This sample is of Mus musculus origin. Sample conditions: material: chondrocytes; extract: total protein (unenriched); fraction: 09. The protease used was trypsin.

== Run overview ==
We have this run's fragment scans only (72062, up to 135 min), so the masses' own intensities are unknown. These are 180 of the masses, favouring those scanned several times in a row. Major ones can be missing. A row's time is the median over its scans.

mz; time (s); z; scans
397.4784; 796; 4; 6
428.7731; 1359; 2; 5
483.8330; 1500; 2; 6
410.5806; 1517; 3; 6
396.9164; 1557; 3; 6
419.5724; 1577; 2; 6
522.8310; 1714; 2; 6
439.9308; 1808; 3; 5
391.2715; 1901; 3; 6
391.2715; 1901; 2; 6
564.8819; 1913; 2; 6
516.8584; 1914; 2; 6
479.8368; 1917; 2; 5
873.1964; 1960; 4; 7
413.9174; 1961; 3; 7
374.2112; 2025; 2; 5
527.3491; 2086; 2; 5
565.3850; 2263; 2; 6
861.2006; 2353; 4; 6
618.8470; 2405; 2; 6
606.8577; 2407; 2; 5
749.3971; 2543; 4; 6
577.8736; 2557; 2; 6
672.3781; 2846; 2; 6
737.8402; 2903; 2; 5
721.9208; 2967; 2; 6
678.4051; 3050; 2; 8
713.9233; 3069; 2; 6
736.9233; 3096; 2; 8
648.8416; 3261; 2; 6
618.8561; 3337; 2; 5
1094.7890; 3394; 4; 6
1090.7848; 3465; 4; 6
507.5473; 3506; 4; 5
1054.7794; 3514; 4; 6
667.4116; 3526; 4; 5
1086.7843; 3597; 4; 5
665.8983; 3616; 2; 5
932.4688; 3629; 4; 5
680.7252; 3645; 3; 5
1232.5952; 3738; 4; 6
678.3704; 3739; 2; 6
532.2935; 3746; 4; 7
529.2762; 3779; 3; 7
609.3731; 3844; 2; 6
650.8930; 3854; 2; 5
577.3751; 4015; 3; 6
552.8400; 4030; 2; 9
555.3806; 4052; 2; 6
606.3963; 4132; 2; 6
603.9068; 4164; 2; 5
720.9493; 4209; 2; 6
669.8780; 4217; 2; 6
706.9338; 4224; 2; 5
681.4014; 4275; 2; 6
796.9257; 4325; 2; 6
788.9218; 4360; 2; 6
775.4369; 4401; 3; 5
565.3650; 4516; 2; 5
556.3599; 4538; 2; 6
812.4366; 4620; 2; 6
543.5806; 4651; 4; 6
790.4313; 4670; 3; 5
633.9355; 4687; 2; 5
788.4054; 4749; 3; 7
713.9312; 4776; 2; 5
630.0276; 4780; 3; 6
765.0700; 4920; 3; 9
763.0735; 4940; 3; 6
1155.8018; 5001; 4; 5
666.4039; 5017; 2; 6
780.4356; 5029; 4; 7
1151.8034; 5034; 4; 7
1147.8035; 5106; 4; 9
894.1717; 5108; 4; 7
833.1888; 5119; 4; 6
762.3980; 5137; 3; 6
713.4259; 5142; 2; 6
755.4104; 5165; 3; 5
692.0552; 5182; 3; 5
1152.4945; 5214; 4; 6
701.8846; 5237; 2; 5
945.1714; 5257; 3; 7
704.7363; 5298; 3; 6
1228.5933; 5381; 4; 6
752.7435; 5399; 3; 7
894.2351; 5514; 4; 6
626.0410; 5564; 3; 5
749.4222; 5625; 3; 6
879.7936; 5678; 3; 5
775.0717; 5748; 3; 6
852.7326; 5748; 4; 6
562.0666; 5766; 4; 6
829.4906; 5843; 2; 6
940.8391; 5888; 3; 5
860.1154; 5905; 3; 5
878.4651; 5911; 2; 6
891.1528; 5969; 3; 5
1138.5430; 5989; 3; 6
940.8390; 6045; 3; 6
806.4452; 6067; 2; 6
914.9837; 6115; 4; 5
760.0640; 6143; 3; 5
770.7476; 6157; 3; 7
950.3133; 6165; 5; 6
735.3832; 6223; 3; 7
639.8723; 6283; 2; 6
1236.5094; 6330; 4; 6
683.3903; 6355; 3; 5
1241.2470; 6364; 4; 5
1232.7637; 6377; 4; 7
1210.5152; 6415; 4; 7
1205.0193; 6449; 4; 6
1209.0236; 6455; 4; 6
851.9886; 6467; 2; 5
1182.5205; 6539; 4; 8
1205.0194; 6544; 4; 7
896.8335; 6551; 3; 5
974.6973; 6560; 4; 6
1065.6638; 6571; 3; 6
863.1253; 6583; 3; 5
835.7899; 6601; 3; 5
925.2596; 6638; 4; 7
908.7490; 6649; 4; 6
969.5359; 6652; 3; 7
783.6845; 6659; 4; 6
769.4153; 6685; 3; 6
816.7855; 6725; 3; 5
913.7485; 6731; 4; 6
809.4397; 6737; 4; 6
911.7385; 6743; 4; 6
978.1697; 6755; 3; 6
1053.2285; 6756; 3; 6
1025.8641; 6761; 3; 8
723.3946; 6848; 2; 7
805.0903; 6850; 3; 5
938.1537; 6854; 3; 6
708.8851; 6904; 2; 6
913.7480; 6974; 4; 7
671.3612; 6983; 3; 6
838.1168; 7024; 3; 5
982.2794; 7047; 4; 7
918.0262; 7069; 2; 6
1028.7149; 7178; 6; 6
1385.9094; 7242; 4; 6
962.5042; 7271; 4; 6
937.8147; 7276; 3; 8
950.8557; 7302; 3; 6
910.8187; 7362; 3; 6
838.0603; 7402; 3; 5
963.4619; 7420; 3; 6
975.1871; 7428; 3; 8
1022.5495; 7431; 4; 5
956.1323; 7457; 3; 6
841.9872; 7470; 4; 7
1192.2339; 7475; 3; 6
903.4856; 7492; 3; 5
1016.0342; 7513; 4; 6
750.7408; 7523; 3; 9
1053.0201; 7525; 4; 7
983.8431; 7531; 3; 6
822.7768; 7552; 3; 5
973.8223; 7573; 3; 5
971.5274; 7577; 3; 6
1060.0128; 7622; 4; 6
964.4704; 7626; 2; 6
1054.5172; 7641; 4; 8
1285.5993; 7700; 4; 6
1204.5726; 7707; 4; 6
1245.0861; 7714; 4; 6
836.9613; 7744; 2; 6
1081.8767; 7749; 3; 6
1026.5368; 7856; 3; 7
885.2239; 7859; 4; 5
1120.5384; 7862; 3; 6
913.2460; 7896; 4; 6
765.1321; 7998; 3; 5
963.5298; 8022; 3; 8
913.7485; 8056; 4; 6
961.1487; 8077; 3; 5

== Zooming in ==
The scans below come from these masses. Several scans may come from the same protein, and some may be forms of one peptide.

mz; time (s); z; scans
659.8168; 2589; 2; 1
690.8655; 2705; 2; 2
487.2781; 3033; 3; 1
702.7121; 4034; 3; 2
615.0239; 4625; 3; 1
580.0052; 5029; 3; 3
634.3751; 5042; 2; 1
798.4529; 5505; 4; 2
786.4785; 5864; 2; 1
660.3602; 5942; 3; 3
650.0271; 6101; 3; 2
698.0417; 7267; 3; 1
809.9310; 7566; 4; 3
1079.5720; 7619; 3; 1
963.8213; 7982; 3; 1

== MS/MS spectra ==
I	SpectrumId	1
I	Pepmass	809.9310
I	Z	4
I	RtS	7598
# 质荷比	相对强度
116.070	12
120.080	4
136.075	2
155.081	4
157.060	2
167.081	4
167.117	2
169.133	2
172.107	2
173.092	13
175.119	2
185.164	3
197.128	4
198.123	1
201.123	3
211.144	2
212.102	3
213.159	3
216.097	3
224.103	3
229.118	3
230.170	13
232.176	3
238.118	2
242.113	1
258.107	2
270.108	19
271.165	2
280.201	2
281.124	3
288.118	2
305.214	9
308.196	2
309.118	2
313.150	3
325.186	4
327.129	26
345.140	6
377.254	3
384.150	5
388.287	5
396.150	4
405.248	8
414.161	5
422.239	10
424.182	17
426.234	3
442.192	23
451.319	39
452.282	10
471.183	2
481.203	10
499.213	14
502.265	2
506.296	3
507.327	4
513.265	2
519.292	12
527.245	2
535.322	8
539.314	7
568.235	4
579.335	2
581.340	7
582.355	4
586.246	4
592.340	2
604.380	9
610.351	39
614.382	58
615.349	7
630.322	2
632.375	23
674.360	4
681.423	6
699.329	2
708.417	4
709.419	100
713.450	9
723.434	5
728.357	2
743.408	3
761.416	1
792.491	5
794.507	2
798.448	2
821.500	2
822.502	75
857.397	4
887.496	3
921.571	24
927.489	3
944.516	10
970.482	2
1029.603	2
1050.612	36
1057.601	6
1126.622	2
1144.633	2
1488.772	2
Fragment ions:
  116.070 y1 +P
  173.092 y2 +G
  288.118 y3 +D
  345.140 y4 +G
  442.192 y5 +P
  499.213 y6 +G
  586.246 y7 +S
  699.329 y8 +L
  452.282 b1 +[TMTpro]-F
  539.314 b2 +S
  610.351 b3 +A
  709.419 b4 +V
  822.502 b5 +L
  921.571 b6 +V
  1050.612 b7 +E
  155.081 y2-H2O
  270.108 y3-H2O
  327.129 y4-H2O
  424.182 y5-H2O
  481.203 y6-H2O
  568.235 y7-H2O
  592.340 b3-H2O
  582.355 a3
  681.423 a4
  794.507 a5
  185.164 VL-CO internal
  201.123 LS internal
  211.144 PL internal
  212.102 GPG internal
  213.159 VL internal
  216.097 SQ internal
  224.103 SGP-H2O internal
  229.118 VE internal
  242.113 SGP internal
  258.107 QE internal
  308.196 PPL internal
  313.150 PSAG internal
  325.186 PLN internal
  405.248 PPPL internal
  422.239 PPLN internal
  426.234 PSAGL internal
  513.265 PSAGLS internal
  519.292 PPPLN internal
  535.322 PPLNL internal
  632.375 PPPLNL internal
  120.080 imm. F
  305.214 cleaved tag
ID: [TMTpro]-FSAVLVEPPPLNLPSAGLSSQELSGPGDGP (prob. 99%)
Source protein: Transcription intermediary factor 1-beta (Trim28, Q62318)

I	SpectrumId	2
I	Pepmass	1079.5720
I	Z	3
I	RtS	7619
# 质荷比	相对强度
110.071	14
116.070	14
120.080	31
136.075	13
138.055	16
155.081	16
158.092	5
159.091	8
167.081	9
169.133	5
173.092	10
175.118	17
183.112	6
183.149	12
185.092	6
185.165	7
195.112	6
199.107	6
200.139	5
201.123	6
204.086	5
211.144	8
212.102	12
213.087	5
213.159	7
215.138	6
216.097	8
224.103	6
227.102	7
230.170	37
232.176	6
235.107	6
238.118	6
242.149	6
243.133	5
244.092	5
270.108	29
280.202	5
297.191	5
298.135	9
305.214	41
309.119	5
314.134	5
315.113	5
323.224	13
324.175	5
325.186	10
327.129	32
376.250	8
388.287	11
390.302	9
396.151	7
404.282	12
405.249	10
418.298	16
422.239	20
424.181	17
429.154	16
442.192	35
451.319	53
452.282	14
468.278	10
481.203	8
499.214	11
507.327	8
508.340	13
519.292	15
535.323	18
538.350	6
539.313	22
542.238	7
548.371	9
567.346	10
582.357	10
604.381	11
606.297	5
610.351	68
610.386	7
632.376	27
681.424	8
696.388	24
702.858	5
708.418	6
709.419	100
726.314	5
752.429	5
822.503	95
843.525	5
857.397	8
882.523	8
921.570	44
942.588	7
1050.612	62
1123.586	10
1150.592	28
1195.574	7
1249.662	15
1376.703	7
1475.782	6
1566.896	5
Same neutral mass as scan 1, in a different charge state and at about the same time. The peaks in common include that scan's b4, b5, b6, b7, y1, y2, y5 and y6.
Fragment ions:
  116.070 y1 +P
  173.092 y2 +G
  442.192 y5 +PGD
  499.214 y6 +G
  452.282 b1 +[TMTpro]-F
  539.313 b2 +S
  610.351 b3 +A
  709.419 b4 +V
  822.503 b5 +L
  921.570 b6 +V
  1050.612 b7 +E
  155.081 y2-H2O
  270.108 y3-H2O
  327.129 y4-H2O
  424.181 y5-H2O
  481.203 y6-H2O
  582.357 a3
  681.424 a4
  167.081 PS-H2O internal
  183.112 LS-H2O internal
  183.149 PL-CO internal
  185.092 PS internal
  185.165 VL-CO internal
  195.112 PP internal
  199.107 EP-CO internal
  201.123 LS internal
  211.144 PL internal
  212.102 GPG internal
  213.159 VL internal
  215.138 EL-CO internal
  216.097 SQ internal
  227.102 EP internal
  242.149 AGL internal
  243.133 EL internal
  325.186 PLN internal
  405.249 PPPL internal
  422.239 PPLN internal
  519.292 PPPLN internal
  535.323 PPLNL internal
  632.376 PPPLNL internal
  120.080 imm. F
  305.214 cleaved tag
ID: [TMTpro]-FSAVLVEPPPLNLPSAGLSSQELSGPGDGP (prob. 90%)
Source protein: Transcription intermediary factor 1-beta (Trim28, Q62318)

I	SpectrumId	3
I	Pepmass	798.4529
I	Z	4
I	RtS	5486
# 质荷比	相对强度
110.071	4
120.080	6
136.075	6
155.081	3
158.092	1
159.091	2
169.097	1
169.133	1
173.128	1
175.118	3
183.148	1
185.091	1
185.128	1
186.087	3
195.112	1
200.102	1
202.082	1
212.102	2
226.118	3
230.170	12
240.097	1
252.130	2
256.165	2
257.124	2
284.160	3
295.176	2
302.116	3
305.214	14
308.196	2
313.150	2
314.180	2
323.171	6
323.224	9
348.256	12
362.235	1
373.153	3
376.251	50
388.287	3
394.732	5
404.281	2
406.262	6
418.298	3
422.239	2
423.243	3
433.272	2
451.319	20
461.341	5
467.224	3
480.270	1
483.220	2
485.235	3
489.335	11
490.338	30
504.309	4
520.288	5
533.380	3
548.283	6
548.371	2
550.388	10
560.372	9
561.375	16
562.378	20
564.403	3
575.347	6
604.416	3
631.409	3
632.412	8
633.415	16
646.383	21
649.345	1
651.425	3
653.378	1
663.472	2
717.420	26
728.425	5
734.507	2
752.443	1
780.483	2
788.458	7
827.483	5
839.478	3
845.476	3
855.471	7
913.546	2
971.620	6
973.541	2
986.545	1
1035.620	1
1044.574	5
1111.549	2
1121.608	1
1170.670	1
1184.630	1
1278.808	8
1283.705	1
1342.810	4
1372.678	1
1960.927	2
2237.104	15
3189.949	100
Fragment ions:
  451.319 y1 +K[TMTpro]
  550.388 y2 +V
  663.472 y3 +I
  734.507 y4 +A
  1035.620 y7 +PGM[Oxidation]
  1342.810 y10 +PPL
  362.235 b1 +[TMTpro]-G
  433.272 b2 +A
  504.309 b3 +A
  575.347 b4 +A
  646.383 b5 +A
  717.420 b6 +A
  788.458 b7 +A
  845.476 b8 +G
  973.541 b9 +Q
  1044.574 b10 +A
  971.620 y7-CH4SO
  1278.808 y10-CH4SO
  1184.630 b12-H2O
  1283.705 b13-H2O
  305.214 cleaved tag
ID: [TMTpro]-GAAAAAAGQAGTVPPGAPGAPPLPGM[Oxidation]AIVK[TMTpro] (prob. 99%)
Source protein: Transcription intermediary factor 1-beta (Trim28, Q62318)

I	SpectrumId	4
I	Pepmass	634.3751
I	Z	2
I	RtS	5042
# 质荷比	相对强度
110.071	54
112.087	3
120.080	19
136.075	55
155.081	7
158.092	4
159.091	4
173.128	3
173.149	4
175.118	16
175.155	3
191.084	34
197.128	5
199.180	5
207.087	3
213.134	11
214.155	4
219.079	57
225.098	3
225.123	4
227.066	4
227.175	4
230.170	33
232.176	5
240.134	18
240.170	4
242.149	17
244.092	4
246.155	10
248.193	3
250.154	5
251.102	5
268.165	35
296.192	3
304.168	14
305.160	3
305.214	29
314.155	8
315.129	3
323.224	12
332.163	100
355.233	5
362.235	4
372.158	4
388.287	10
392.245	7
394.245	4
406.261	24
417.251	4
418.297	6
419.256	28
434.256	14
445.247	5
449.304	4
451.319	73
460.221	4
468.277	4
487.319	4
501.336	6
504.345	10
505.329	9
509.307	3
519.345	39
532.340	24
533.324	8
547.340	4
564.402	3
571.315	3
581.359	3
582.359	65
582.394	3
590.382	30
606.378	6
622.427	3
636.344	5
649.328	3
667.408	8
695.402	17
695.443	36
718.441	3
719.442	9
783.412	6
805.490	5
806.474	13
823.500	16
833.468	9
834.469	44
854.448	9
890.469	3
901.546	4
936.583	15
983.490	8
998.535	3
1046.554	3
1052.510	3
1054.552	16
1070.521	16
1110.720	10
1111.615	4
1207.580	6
Fragment ions:
  451.319 y1 +K[TMTpro]
  582.359 y2 +M
  695.443 y3 +I
  823.500 y4 +Q
  936.583 y5 +L
  219.079 b2 +M[Oxidation]A
  332.163 b3 +I
  445.247 b4 +L
  805.490 y4-H2O
  806.474 y4-NH3
  155.081 b2-CH4SO
  268.165 b3-CH4SO
  314.155 b3-H2O
  509.307 b5-CH4SO
  191.084 a2
  304.168 a3
  417.251 a4
  355.233 ILQ internal
  305.214 cleaved tag
ID: M[Oxidation]AILQIMK[TMTpro] (prob. 99%)
Source protein: Transcription intermediary factor 1-beta (Trim28, Q62318)

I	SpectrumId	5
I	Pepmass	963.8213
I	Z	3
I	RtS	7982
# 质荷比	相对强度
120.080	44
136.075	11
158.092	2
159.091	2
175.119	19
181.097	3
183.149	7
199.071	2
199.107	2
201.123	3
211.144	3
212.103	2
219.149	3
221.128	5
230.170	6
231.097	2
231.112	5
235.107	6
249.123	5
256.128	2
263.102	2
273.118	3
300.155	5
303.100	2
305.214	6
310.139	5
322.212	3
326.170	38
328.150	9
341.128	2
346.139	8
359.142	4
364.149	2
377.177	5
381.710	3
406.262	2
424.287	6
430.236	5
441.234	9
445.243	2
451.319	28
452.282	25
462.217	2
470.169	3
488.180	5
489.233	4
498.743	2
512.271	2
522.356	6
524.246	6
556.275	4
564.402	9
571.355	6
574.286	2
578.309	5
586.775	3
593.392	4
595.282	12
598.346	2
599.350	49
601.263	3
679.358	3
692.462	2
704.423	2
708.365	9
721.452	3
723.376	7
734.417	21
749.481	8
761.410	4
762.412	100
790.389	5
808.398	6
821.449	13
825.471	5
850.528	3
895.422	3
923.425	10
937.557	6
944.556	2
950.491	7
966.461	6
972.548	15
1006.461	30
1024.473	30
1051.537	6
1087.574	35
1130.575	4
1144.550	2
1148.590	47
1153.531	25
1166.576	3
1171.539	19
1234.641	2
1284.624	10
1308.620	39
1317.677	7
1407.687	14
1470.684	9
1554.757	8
Fragment ions:
  175.119 y1 +R
  377.177 y3 +SD
  524.246 y4 +F
  595.282 y5 +A
  708.365 y6 +I
  821.449 y7 +I
  950.491 y8 +E
  1051.537 y9 +T
  1148.590 y10 +P
  1308.620 y11 +C[Carbamidomethyl]
  1407.687 y12 +V
  1554.757 y13 +F
  452.282 b1 +[TMTpro]-F
  599.350 b2 +F
  762.412 b3 +Y
  972.548 b5 +PL
  1087.574 b6 +D
  1234.641 b7 +F
  158.092 y1-NH3
  273.118 y2-NH3
  1130.575 y10-H2O
  1317.677 b8-H2O
  424.287 a1
  571.355 a2
  734.417 a3
  944.556 a5
  181.097 PT-H2O internal
  183.149 PL-CO internal
  199.107 PT internal
  211.144 PL internal
  221.128 FT-CO internal
  231.097 TE internal
  231.112 FT-H2O internal
  235.107 FS internal
  249.123 FT internal
  263.102 DF internal
  310.139 PTE-H2O internal
  326.170 PLD internal
  328.150 PTE internal
  346.139 DFT-H2O internal
  364.149 DFT internal
  441.234 PTEI internal
  488.180 C[Carbamidomethyl]PTE internal
  489.233 YPLD internal
  574.286 PLDFT internal
  120.080 imm. F
  136.075 imm. Y
  305.214 cleaved tag
ID: [TMTpro]-FFYPLDFTFVC[Carbamidomethyl]PTEIIAFSDR (prob. 99%)
Source protein: Peroxiredoxin-1 (Prdx1, P35700)

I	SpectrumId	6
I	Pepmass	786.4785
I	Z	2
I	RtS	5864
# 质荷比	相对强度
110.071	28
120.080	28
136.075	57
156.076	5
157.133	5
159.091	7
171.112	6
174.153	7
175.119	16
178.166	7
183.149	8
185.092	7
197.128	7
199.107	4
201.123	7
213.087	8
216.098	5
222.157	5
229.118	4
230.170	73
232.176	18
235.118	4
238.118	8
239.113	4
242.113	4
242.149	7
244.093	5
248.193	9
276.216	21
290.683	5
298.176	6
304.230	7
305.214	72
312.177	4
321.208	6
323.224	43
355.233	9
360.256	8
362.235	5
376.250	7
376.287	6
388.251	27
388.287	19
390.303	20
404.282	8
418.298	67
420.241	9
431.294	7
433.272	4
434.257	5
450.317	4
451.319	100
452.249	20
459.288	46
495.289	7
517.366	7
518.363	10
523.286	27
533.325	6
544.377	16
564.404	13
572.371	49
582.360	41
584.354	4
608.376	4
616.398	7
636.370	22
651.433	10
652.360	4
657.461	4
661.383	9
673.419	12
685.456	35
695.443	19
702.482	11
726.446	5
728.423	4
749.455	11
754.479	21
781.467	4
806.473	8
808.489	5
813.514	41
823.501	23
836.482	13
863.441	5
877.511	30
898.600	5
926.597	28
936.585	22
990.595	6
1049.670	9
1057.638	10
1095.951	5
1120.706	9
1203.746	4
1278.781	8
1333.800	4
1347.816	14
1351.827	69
Against scan 4, the neutral mass is about 304.21 Da heavier. Recurring here: scan 4's y1, y2, y3, y4 and y5. Moved by the same mass: that scan's b2 to 523.286, b3 to 636.370, b4 to 749.455.
Fragment ions:
  451.319 y1 +K[TMTpro]
  582.360 y2 +M
  695.443 y3 +I
  823.501 y4 +Q
  936.585 y5 +L
  1049.670 y6 +I
  1120.706 y7 +A
  452.249 b1 +[TMTpro]-M[Oxidation]
  523.286 b2 +A
  636.370 b3 +I
  749.455 b4 +L
  877.511 b5 +Q
  990.595 b6 +I
  806.473 y4-NH3
  459.288 b2-CH4SO
  572.371 b3-CH4SO
  685.456 b4-CH4SO
  813.514 b5-CH4SO
  926.597 b6-CH4SO
  1057.638 b7-CH4SO
  495.289 a2
  608.376 a3
  754.479 precursor-CH4SO++
  355.233 ILQ internal
  305.214 cleaved tag
ID: [TMTpro]-M[Oxidation]AILQIMK[TMTpro] (prob. 99%)
Source protein: Transcription intermediary factor 1-beta (Trim28, Q62318)

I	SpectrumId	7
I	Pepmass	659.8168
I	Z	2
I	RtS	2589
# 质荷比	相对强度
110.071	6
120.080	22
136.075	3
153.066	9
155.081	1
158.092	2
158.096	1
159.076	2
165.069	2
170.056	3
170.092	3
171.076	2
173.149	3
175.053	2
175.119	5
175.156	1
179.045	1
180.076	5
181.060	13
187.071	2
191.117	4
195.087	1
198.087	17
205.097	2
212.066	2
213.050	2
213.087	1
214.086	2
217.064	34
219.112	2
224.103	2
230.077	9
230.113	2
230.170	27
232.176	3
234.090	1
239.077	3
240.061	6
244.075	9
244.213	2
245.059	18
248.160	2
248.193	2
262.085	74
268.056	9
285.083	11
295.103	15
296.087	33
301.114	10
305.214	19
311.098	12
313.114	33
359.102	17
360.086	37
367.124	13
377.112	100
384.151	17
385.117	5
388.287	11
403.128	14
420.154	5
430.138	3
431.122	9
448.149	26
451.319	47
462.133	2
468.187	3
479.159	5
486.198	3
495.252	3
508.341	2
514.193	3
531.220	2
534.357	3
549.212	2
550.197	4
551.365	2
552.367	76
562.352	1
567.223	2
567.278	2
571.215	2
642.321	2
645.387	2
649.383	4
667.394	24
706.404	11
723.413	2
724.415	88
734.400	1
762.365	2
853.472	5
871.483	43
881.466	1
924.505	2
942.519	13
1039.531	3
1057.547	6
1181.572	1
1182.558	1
Fragment ions:
  451.319 y1 +K[TMTpro]
  552.367 y2 +T
  667.394 y3 +D
  724.415 y4 +G
  871.483 y5 +F
  942.519 y6 +A
  1057.547 y7 +D
  262.085 b2 +M[Oxidation]N
  377.112 b3 +D
  448.149 b4 +A
  534.357 y2-H2O
  649.383 y3-H2O
  706.404 y4-H2O
  853.472 y5-H2O
  924.505 y6-H2O
  1039.531 y7-H2O
  198.087 b2-CH4SO
  244.075 b2-H2O
  245.059 b2-NH3
  313.114 b3-CH4SO
  359.102 b3-H2O
  360.086 b3-NH3
  384.151 b4-CH4SO
  430.138 b4-H2O
  431.122 b4-NH3
  531.220 b5-CH4SO
  234.090 a2
  420.154 a4
  159.076 DA-CO internal
  187.071 DA internal
  191.117 AF-CO internal
  205.097 FG internal
  219.112 AF internal
  230.077 ND internal
  301.114 NDA internal
  120.080 imm. F
  305.214 cleaved tag
ID: M[Oxidation]NDAFGDTK[TMTpro] (prob. 99%)
Source protein: Transcription intermediary factor 1-beta (Trim28, Q62318)

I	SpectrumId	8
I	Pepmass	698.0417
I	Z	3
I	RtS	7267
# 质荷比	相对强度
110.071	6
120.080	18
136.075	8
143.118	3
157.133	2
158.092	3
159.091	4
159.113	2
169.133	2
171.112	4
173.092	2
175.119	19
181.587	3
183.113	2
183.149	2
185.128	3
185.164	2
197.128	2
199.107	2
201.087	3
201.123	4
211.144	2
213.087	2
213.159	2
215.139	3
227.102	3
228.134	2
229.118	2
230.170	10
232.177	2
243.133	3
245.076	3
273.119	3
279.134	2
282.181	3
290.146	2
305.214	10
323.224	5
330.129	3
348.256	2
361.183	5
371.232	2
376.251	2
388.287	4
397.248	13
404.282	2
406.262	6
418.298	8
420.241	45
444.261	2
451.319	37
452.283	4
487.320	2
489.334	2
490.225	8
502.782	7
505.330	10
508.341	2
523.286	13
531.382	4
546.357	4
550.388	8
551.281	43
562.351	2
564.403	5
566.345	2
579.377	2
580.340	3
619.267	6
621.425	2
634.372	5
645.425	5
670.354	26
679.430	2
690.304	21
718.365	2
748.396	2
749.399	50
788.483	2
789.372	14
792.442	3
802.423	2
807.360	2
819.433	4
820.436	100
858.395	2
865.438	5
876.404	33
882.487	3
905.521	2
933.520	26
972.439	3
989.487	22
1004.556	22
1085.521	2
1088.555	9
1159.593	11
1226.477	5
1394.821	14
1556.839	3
Fragment ions:
  175.119 y1 +R
  290.146 y2 +D
  361.183 y3 +A
  490.225 y4 +E
  619.267 y5 +E
  690.304 y6 +A
  789.372 y7 +V
  876.404 y8 +S
  989.487 y9 +L
  1088.555 y10 +V
  1159.593 y11 +A
  406.262 b1 +[TMTpro]-T
  505.330 b2 +V
  634.372 b3 +E
  749.399 b4 +D
  820.436 b5 +A
  933.520 b6 +I
  1004.556 b7 +A
  158.092 y1-NH3
  273.119 y2-NH3
  858.395 y8-H2O
  487.320 b2-H2O
  802.423 b5-H2O
  792.442 a5
  905.521 a6
  143.118 AV-CO internal
  157.133 AI-CO internal
  171.112 AV internal
  173.092 AE-CO internal
  183.113 LS-H2O internal
  185.128 AI internal
  185.164 VL-CO internal
  201.087 AE internal
  201.123 LS internal
  213.159 VL internal
  229.118 VE internal
  245.076 ED internal
  330.129 AEE internal
  305.214 cleaved tag
ID: [TMTpro]-TVEDAIAVLSVAEEADR (prob. 99%)
Source protein: Coiled-coil domain-containing protein 124 (Ccdc124, Q9D8X2)

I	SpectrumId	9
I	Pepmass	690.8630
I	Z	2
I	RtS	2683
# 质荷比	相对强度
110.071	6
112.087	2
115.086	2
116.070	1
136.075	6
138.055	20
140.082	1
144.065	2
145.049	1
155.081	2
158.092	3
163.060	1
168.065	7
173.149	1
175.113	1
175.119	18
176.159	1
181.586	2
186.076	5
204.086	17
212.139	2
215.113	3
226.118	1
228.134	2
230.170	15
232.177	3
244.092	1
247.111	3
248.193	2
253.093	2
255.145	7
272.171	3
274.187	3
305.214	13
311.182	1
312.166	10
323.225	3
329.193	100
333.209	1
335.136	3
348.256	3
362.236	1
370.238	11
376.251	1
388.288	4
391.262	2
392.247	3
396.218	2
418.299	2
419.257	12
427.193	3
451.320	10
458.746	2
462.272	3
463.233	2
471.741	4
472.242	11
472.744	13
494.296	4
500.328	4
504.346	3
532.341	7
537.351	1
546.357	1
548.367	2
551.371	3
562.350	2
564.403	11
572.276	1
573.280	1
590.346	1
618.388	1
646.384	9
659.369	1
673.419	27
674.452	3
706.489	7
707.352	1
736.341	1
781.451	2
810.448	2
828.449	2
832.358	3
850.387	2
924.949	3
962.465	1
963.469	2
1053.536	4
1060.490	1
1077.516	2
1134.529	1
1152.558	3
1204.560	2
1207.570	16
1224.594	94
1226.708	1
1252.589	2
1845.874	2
Fragment ions:
  175.119 y1 +R
  272.171 y2 +P
  329.193 y3 +G
  572.276 y5 +QD
  962.465 y8 +INY
  419.257 b1 +[TMTpro]-N
  532.341 b2 +I
  646.384 b3 +N
  158.092 y1-NH3
  255.145 y2-NH3
  311.182 y3-H2O
  312.166 y3-NH3
  427.193 y4-NH3
  832.358 y7-NH3
  391.262 a1
  504.346 a2
  618.388 a3
  112.087 imm. R-NH3
  136.075 imm. Y
  305.214 cleaved tag
ID: [TMTpro]-NINYQDGPR (prob. 99%)
Source protein: Ubiquitin-associated domain-containing protein 2 (Ubac2, Q8R1K1)

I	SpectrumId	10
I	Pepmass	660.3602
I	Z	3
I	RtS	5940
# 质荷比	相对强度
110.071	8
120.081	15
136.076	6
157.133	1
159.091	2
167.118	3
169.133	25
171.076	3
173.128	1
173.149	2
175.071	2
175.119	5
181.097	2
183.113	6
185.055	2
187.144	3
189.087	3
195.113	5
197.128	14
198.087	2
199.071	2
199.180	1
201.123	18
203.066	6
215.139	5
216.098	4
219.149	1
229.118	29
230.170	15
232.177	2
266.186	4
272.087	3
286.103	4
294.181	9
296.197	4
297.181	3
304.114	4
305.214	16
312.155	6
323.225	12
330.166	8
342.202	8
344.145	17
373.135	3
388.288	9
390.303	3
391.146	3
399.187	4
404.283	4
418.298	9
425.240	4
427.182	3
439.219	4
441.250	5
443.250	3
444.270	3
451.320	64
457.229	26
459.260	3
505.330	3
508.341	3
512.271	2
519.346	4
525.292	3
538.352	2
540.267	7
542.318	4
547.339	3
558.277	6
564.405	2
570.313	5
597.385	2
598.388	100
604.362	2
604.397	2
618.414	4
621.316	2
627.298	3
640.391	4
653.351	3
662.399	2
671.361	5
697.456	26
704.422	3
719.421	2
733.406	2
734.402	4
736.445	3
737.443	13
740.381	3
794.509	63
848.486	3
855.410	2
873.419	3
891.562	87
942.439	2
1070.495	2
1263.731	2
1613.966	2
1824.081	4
Fragment ions:
  451.320 y1 +K[TMTpro]
  598.388 y2 +F
  697.456 y3 +V
  794.509 y4 +P
  891.562 y5 +P
  229.118 b2 +LD
  342.202 b3 +L
  457.229 b4 +D
  570.313 b5 +L
  671.361 b6 +T
  873.419 b8 +SD
  439.219 b4-H2O
  653.351 b6-H2O
  740.381 b7-H2O
  855.410 b8-H2O
  942.439 b9-H2O
  1070.495 b10-H2O
  201.123 a2
  542.318 a5
  167.118 PP-CO internal
  169.133 PV-CO internal
  171.076 TS-H2O internal
  175.071 SD-CO internal
  185.055 SD-H2O internal
  187.144 LT-CO internal
  189.087 TS internal
  195.113 PP internal
  197.128 PV internal
  198.087 SQ-H2O internal
  203.066 SD internal
  215.139 LT internal
  216.098 SQ internal
  286.103 TSD-H2O internal
  294.181 PPV internal
  304.114 TSD internal
  312.155 DLT-H2O internal
  330.166 DLT internal
  344.145 DLD internal
  391.146 TSDS internal
  441.250 PPVF internal
  443.250 LDLT internal
  120.081 imm. F
  305.214 cleaved tag
ID: LDLDLTSDSQPPVFK[TMTpro] (prob. 99%)
Source protein: Transcription intermediary factor 1-beta (Trim28, Q62318)

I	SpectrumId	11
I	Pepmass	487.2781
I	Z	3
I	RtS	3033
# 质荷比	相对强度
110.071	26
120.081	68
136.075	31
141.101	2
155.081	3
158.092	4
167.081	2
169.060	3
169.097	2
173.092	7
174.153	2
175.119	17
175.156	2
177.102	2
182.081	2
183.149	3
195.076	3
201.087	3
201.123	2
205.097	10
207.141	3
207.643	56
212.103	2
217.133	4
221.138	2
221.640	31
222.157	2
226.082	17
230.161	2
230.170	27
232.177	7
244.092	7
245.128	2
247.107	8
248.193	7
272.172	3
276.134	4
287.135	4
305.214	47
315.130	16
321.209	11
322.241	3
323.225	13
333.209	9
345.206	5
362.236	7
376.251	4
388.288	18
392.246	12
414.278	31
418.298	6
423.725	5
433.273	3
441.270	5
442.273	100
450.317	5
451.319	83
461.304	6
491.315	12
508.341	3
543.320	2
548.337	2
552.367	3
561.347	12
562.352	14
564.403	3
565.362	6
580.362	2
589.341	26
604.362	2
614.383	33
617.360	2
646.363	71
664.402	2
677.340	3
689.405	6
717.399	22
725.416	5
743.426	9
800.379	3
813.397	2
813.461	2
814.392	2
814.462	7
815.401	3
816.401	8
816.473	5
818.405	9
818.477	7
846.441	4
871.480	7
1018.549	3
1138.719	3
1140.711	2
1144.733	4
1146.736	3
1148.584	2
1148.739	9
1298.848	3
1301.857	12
Fragment ions:
  451.319 y1 +K[TMTpro]
  614.383 y2 +Y
  743.426 y3 +E
  814.462 y4 +A
  871.480 y5 +G
  1018.549 y6 +F
  442.273 b1 +[TMTpro]-H
  221.640 b1++
  589.341 b2 +F
  646.363 b3 +G
  717.399 b4 +A
  846.441 b5 +E
  423.725 b5++
  725.416 y3-H2O
  414.278 a1
  561.347 a2
  689.405 a4
  173.092 AE-CO internal
  177.102 FG-CO internal
  201.087 AE internal
  205.097 FG internal
  276.134 FGA internal
  110.071 imm. H
  120.081 imm. F
  136.075 imm. Y
  305.214 cleaved tag
ID: [TMTpro]-HFGAEYK[TMTpro] (prob. 99%)
Source protein: Thymidylate synthase (Tyms, P07607)

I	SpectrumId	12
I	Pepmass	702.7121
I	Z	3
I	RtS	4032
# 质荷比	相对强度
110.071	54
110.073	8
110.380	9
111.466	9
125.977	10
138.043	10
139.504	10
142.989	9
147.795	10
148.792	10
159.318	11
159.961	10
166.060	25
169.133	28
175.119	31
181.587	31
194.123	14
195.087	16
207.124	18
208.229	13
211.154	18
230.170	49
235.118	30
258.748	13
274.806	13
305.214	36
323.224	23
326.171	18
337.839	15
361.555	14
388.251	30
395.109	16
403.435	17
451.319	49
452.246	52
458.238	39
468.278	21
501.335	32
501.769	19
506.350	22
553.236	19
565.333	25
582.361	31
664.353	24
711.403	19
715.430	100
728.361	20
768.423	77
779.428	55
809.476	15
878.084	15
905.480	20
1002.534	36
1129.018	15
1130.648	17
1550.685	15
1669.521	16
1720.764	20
Fragment ions:
  451.319 y1 +K[TMTpro]
  582.361 y2 +M
  711.403 y3 +E
  768.423 y4 +G
  905.480 y5 +H
  1002.534 y6 +P
  501.769 y6++
  664.353 y9++ +PVE
  452.246 b1 +[TMTpro]-M[Oxidation]
  565.333 b2 +I
  779.428 b4 +VD
  501.335 b2-CH4SO
  715.430 b4-CH4SO
  326.171 PVE internal
  110.071 imm. H
  305.214 cleaved tag
ID: [TMTpro]-M[Oxidation]IVDPVEPHGEMK[TMTpro] (prob. 99%)
Source protein: Transcription intermediary factor 1-beta (Trim28, Q62318)

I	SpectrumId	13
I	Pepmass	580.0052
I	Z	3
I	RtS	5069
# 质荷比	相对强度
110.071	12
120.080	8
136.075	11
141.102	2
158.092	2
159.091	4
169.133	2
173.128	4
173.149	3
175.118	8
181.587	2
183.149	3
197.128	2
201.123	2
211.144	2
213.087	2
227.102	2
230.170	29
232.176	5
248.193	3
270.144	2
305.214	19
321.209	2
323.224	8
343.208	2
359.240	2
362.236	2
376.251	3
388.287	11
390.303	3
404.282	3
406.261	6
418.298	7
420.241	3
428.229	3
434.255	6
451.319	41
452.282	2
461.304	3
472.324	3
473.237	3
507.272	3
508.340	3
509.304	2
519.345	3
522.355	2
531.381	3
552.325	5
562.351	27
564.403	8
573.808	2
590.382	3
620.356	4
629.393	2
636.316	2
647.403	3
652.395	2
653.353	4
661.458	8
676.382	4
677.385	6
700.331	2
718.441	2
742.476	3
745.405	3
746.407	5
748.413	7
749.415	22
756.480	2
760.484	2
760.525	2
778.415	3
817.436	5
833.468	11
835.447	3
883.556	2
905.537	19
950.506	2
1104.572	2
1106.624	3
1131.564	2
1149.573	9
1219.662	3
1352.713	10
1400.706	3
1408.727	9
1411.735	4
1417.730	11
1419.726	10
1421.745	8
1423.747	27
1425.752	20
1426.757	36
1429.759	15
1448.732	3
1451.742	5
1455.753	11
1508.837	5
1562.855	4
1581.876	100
Fragment ions: none
ID: none found

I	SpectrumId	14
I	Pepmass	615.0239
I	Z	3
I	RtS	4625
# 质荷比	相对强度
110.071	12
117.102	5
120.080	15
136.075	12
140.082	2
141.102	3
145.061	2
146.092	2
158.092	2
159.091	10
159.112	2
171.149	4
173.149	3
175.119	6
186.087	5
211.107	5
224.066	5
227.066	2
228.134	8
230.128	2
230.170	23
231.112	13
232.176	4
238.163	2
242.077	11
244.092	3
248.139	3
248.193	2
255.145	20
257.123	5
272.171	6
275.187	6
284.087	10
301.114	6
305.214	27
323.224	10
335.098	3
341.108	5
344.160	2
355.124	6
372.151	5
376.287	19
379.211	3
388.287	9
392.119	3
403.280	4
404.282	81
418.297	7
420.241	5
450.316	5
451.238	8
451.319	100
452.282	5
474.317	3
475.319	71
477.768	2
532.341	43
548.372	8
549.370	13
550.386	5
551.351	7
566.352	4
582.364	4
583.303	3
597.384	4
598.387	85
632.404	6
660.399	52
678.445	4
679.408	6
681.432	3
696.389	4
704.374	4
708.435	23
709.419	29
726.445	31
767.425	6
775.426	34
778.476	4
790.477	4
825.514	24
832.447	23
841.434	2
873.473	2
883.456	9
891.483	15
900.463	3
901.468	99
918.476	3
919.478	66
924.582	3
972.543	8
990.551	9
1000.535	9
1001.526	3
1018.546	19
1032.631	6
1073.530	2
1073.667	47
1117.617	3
Fragment ions:
  451.319 y1 +K[TMTpro]
  598.387 y2 +F
  726.445 y3 +Q
  825.514 y4 +V
  924.582 y5 +V
  404.282 b1 +[TMTpro]-V
  475.319 b2 +A
  532.341 b3 +G
  660.399 b4 +Q
  775.426 b5 +D
  832.447 b6 +G
  919.478 b7 +S
  1018.546 b8 +V
  1117.617 b9 +V
  708.435 y3-H2O
  709.419 y3-NH3
  901.468 b7-H2O
  1000.535 b8-H2O
  1001.526 b8-NH3
  376.287 a1
  632.404 a4
  891.483 a7
  990.551 a8
  145.061 GS internal
  158.092 GQ-CO internal
  186.087 GQ internal
  228.134 VQ internal
  244.092 QD internal
  257.123 AGQ internal
  301.114 GQD internal
  372.151 AGQD internal
  120.080 imm. F
  305.214 cleaved tag
ID: [TMTpro]-VAGQDGSVVQFK[TMTpro] (prob. 99%)
Source protein: Small ubiquitin-related modifier 3 (Sumo3, Q9Z172) (or a close relative)

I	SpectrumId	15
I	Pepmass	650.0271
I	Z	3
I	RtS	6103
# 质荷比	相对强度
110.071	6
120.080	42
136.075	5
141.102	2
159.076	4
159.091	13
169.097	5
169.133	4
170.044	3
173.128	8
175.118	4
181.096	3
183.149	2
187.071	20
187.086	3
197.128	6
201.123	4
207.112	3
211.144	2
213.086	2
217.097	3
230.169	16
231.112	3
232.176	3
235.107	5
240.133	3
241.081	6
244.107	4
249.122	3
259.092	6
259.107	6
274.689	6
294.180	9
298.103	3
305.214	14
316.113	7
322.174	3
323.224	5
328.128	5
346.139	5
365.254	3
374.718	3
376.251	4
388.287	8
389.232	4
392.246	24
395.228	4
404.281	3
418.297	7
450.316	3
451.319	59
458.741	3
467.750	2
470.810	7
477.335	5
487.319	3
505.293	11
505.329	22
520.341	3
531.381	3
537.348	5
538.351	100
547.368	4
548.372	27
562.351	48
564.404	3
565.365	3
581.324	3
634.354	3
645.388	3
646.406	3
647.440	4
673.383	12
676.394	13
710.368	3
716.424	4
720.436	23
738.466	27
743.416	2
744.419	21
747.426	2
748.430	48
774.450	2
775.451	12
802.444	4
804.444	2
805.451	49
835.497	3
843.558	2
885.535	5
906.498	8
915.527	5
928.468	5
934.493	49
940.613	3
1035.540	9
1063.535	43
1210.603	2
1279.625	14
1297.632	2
Fragment ions:
  451.319 y1 +K[TMTpro]
  538.351 y2 +S
  738.466 y4 +SL
  885.535 y5 +F
  392.246 b1 +[TMTpro]-S
  505.329 b2 +I
  562.351 b3 +G
  748.430 b4 +W
  805.451 b5 +G
  934.493 b6 +E
  1063.535 b7 +E
  1210.603 b8 +F
  1297.632 b9 +S
  520.341 y2-H2O
  487.319 b2-H2O
  1279.625 b9-H2O
  477.335 a2
  720.436 a4
  906.498 a6
  1035.540 a7
  159.076 GE-CO internal
  173.128 SL-CO internal
  187.071 GE internal
  201.123 SL internal
  207.112 FS-CO internal
  217.097 FS-H2O internal
  235.107 FS internal
  241.081 EE-H2O internal
  244.107 GW internal
  259.092 EE internal
  298.103 GEE-H2O internal
  316.113 GEE internal
  120.080 imm. F
  159.091 imm. W
  305.214 cleaved tag
ID: [TMTpro]-SIGWGEEFSLSK[TMTpro] (prob. 99%)
Source protein: Protein archease (Zbtb8os, Q505B7)

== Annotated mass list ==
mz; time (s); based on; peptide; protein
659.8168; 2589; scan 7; M[Oxidation]NDAFGDTK[TMTpro]; Trim28
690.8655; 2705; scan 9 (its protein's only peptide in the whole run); [TMTpro]-NINYQDGPR; Ubac2 (rests on one peptide)
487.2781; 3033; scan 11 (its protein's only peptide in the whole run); [TMTpro]-HFGAEYK[TMTpro]; Tyms (rests on one peptide)
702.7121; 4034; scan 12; [TMTpro]-M[Oxidation]IVDPVEPHGEMK[TMTpro]; Trim28
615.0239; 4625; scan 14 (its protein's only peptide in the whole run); [TMTpro]-VAGQDGSVVQFK[TMTpro]; Sumo3 (or a close relative) (rests on one peptide)
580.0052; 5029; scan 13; unknown; -
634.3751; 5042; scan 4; M[Oxidation]AILQIMK[TMTpro]; Trim28
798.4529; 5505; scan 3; [TMTpro]-GAAAAAAGQAGTVPPGAPGAPPLPGM[Oxidation]AIVK[TMTpro]; Trim28
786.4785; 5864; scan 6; [TMTpro]-M[Oxidation]AILQIMK[TMTpro]; Trim28
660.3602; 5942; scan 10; LDLDLTSDSQPPVFK[TMTpro]; Trim28
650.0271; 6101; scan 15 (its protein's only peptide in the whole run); [TMTpro]-SIGWGEEFSLSK[TMTpro]; Zbtb8os (rests on one peptide)
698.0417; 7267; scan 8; [TMTpro]-TVEDAIAVLSVAEEADR; Ccdc124
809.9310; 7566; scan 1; [TMTpro]-FSAVLVEPPPLNLPSAGLSSQELSGPGDGP; Trim28
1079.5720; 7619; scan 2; [TMTpro]-FSAVLVEPPPLNLPSAGLSSQELSGPGDGP; Trim28
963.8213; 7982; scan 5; [TMTpro]-FFYPLDFTFVC[Carbamidomethyl]PTEIIAFSDR; Prdx1

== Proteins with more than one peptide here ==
- Scans 1, 2, 3, 4, 6, 7, 10 and 12: 6 peptides of Transcription intermediary factor 1-beta (Trim28, Q62318). These scans cover residues 298-305, 379-391, 493-507, 525-554 and 796-834 of its 834 residues.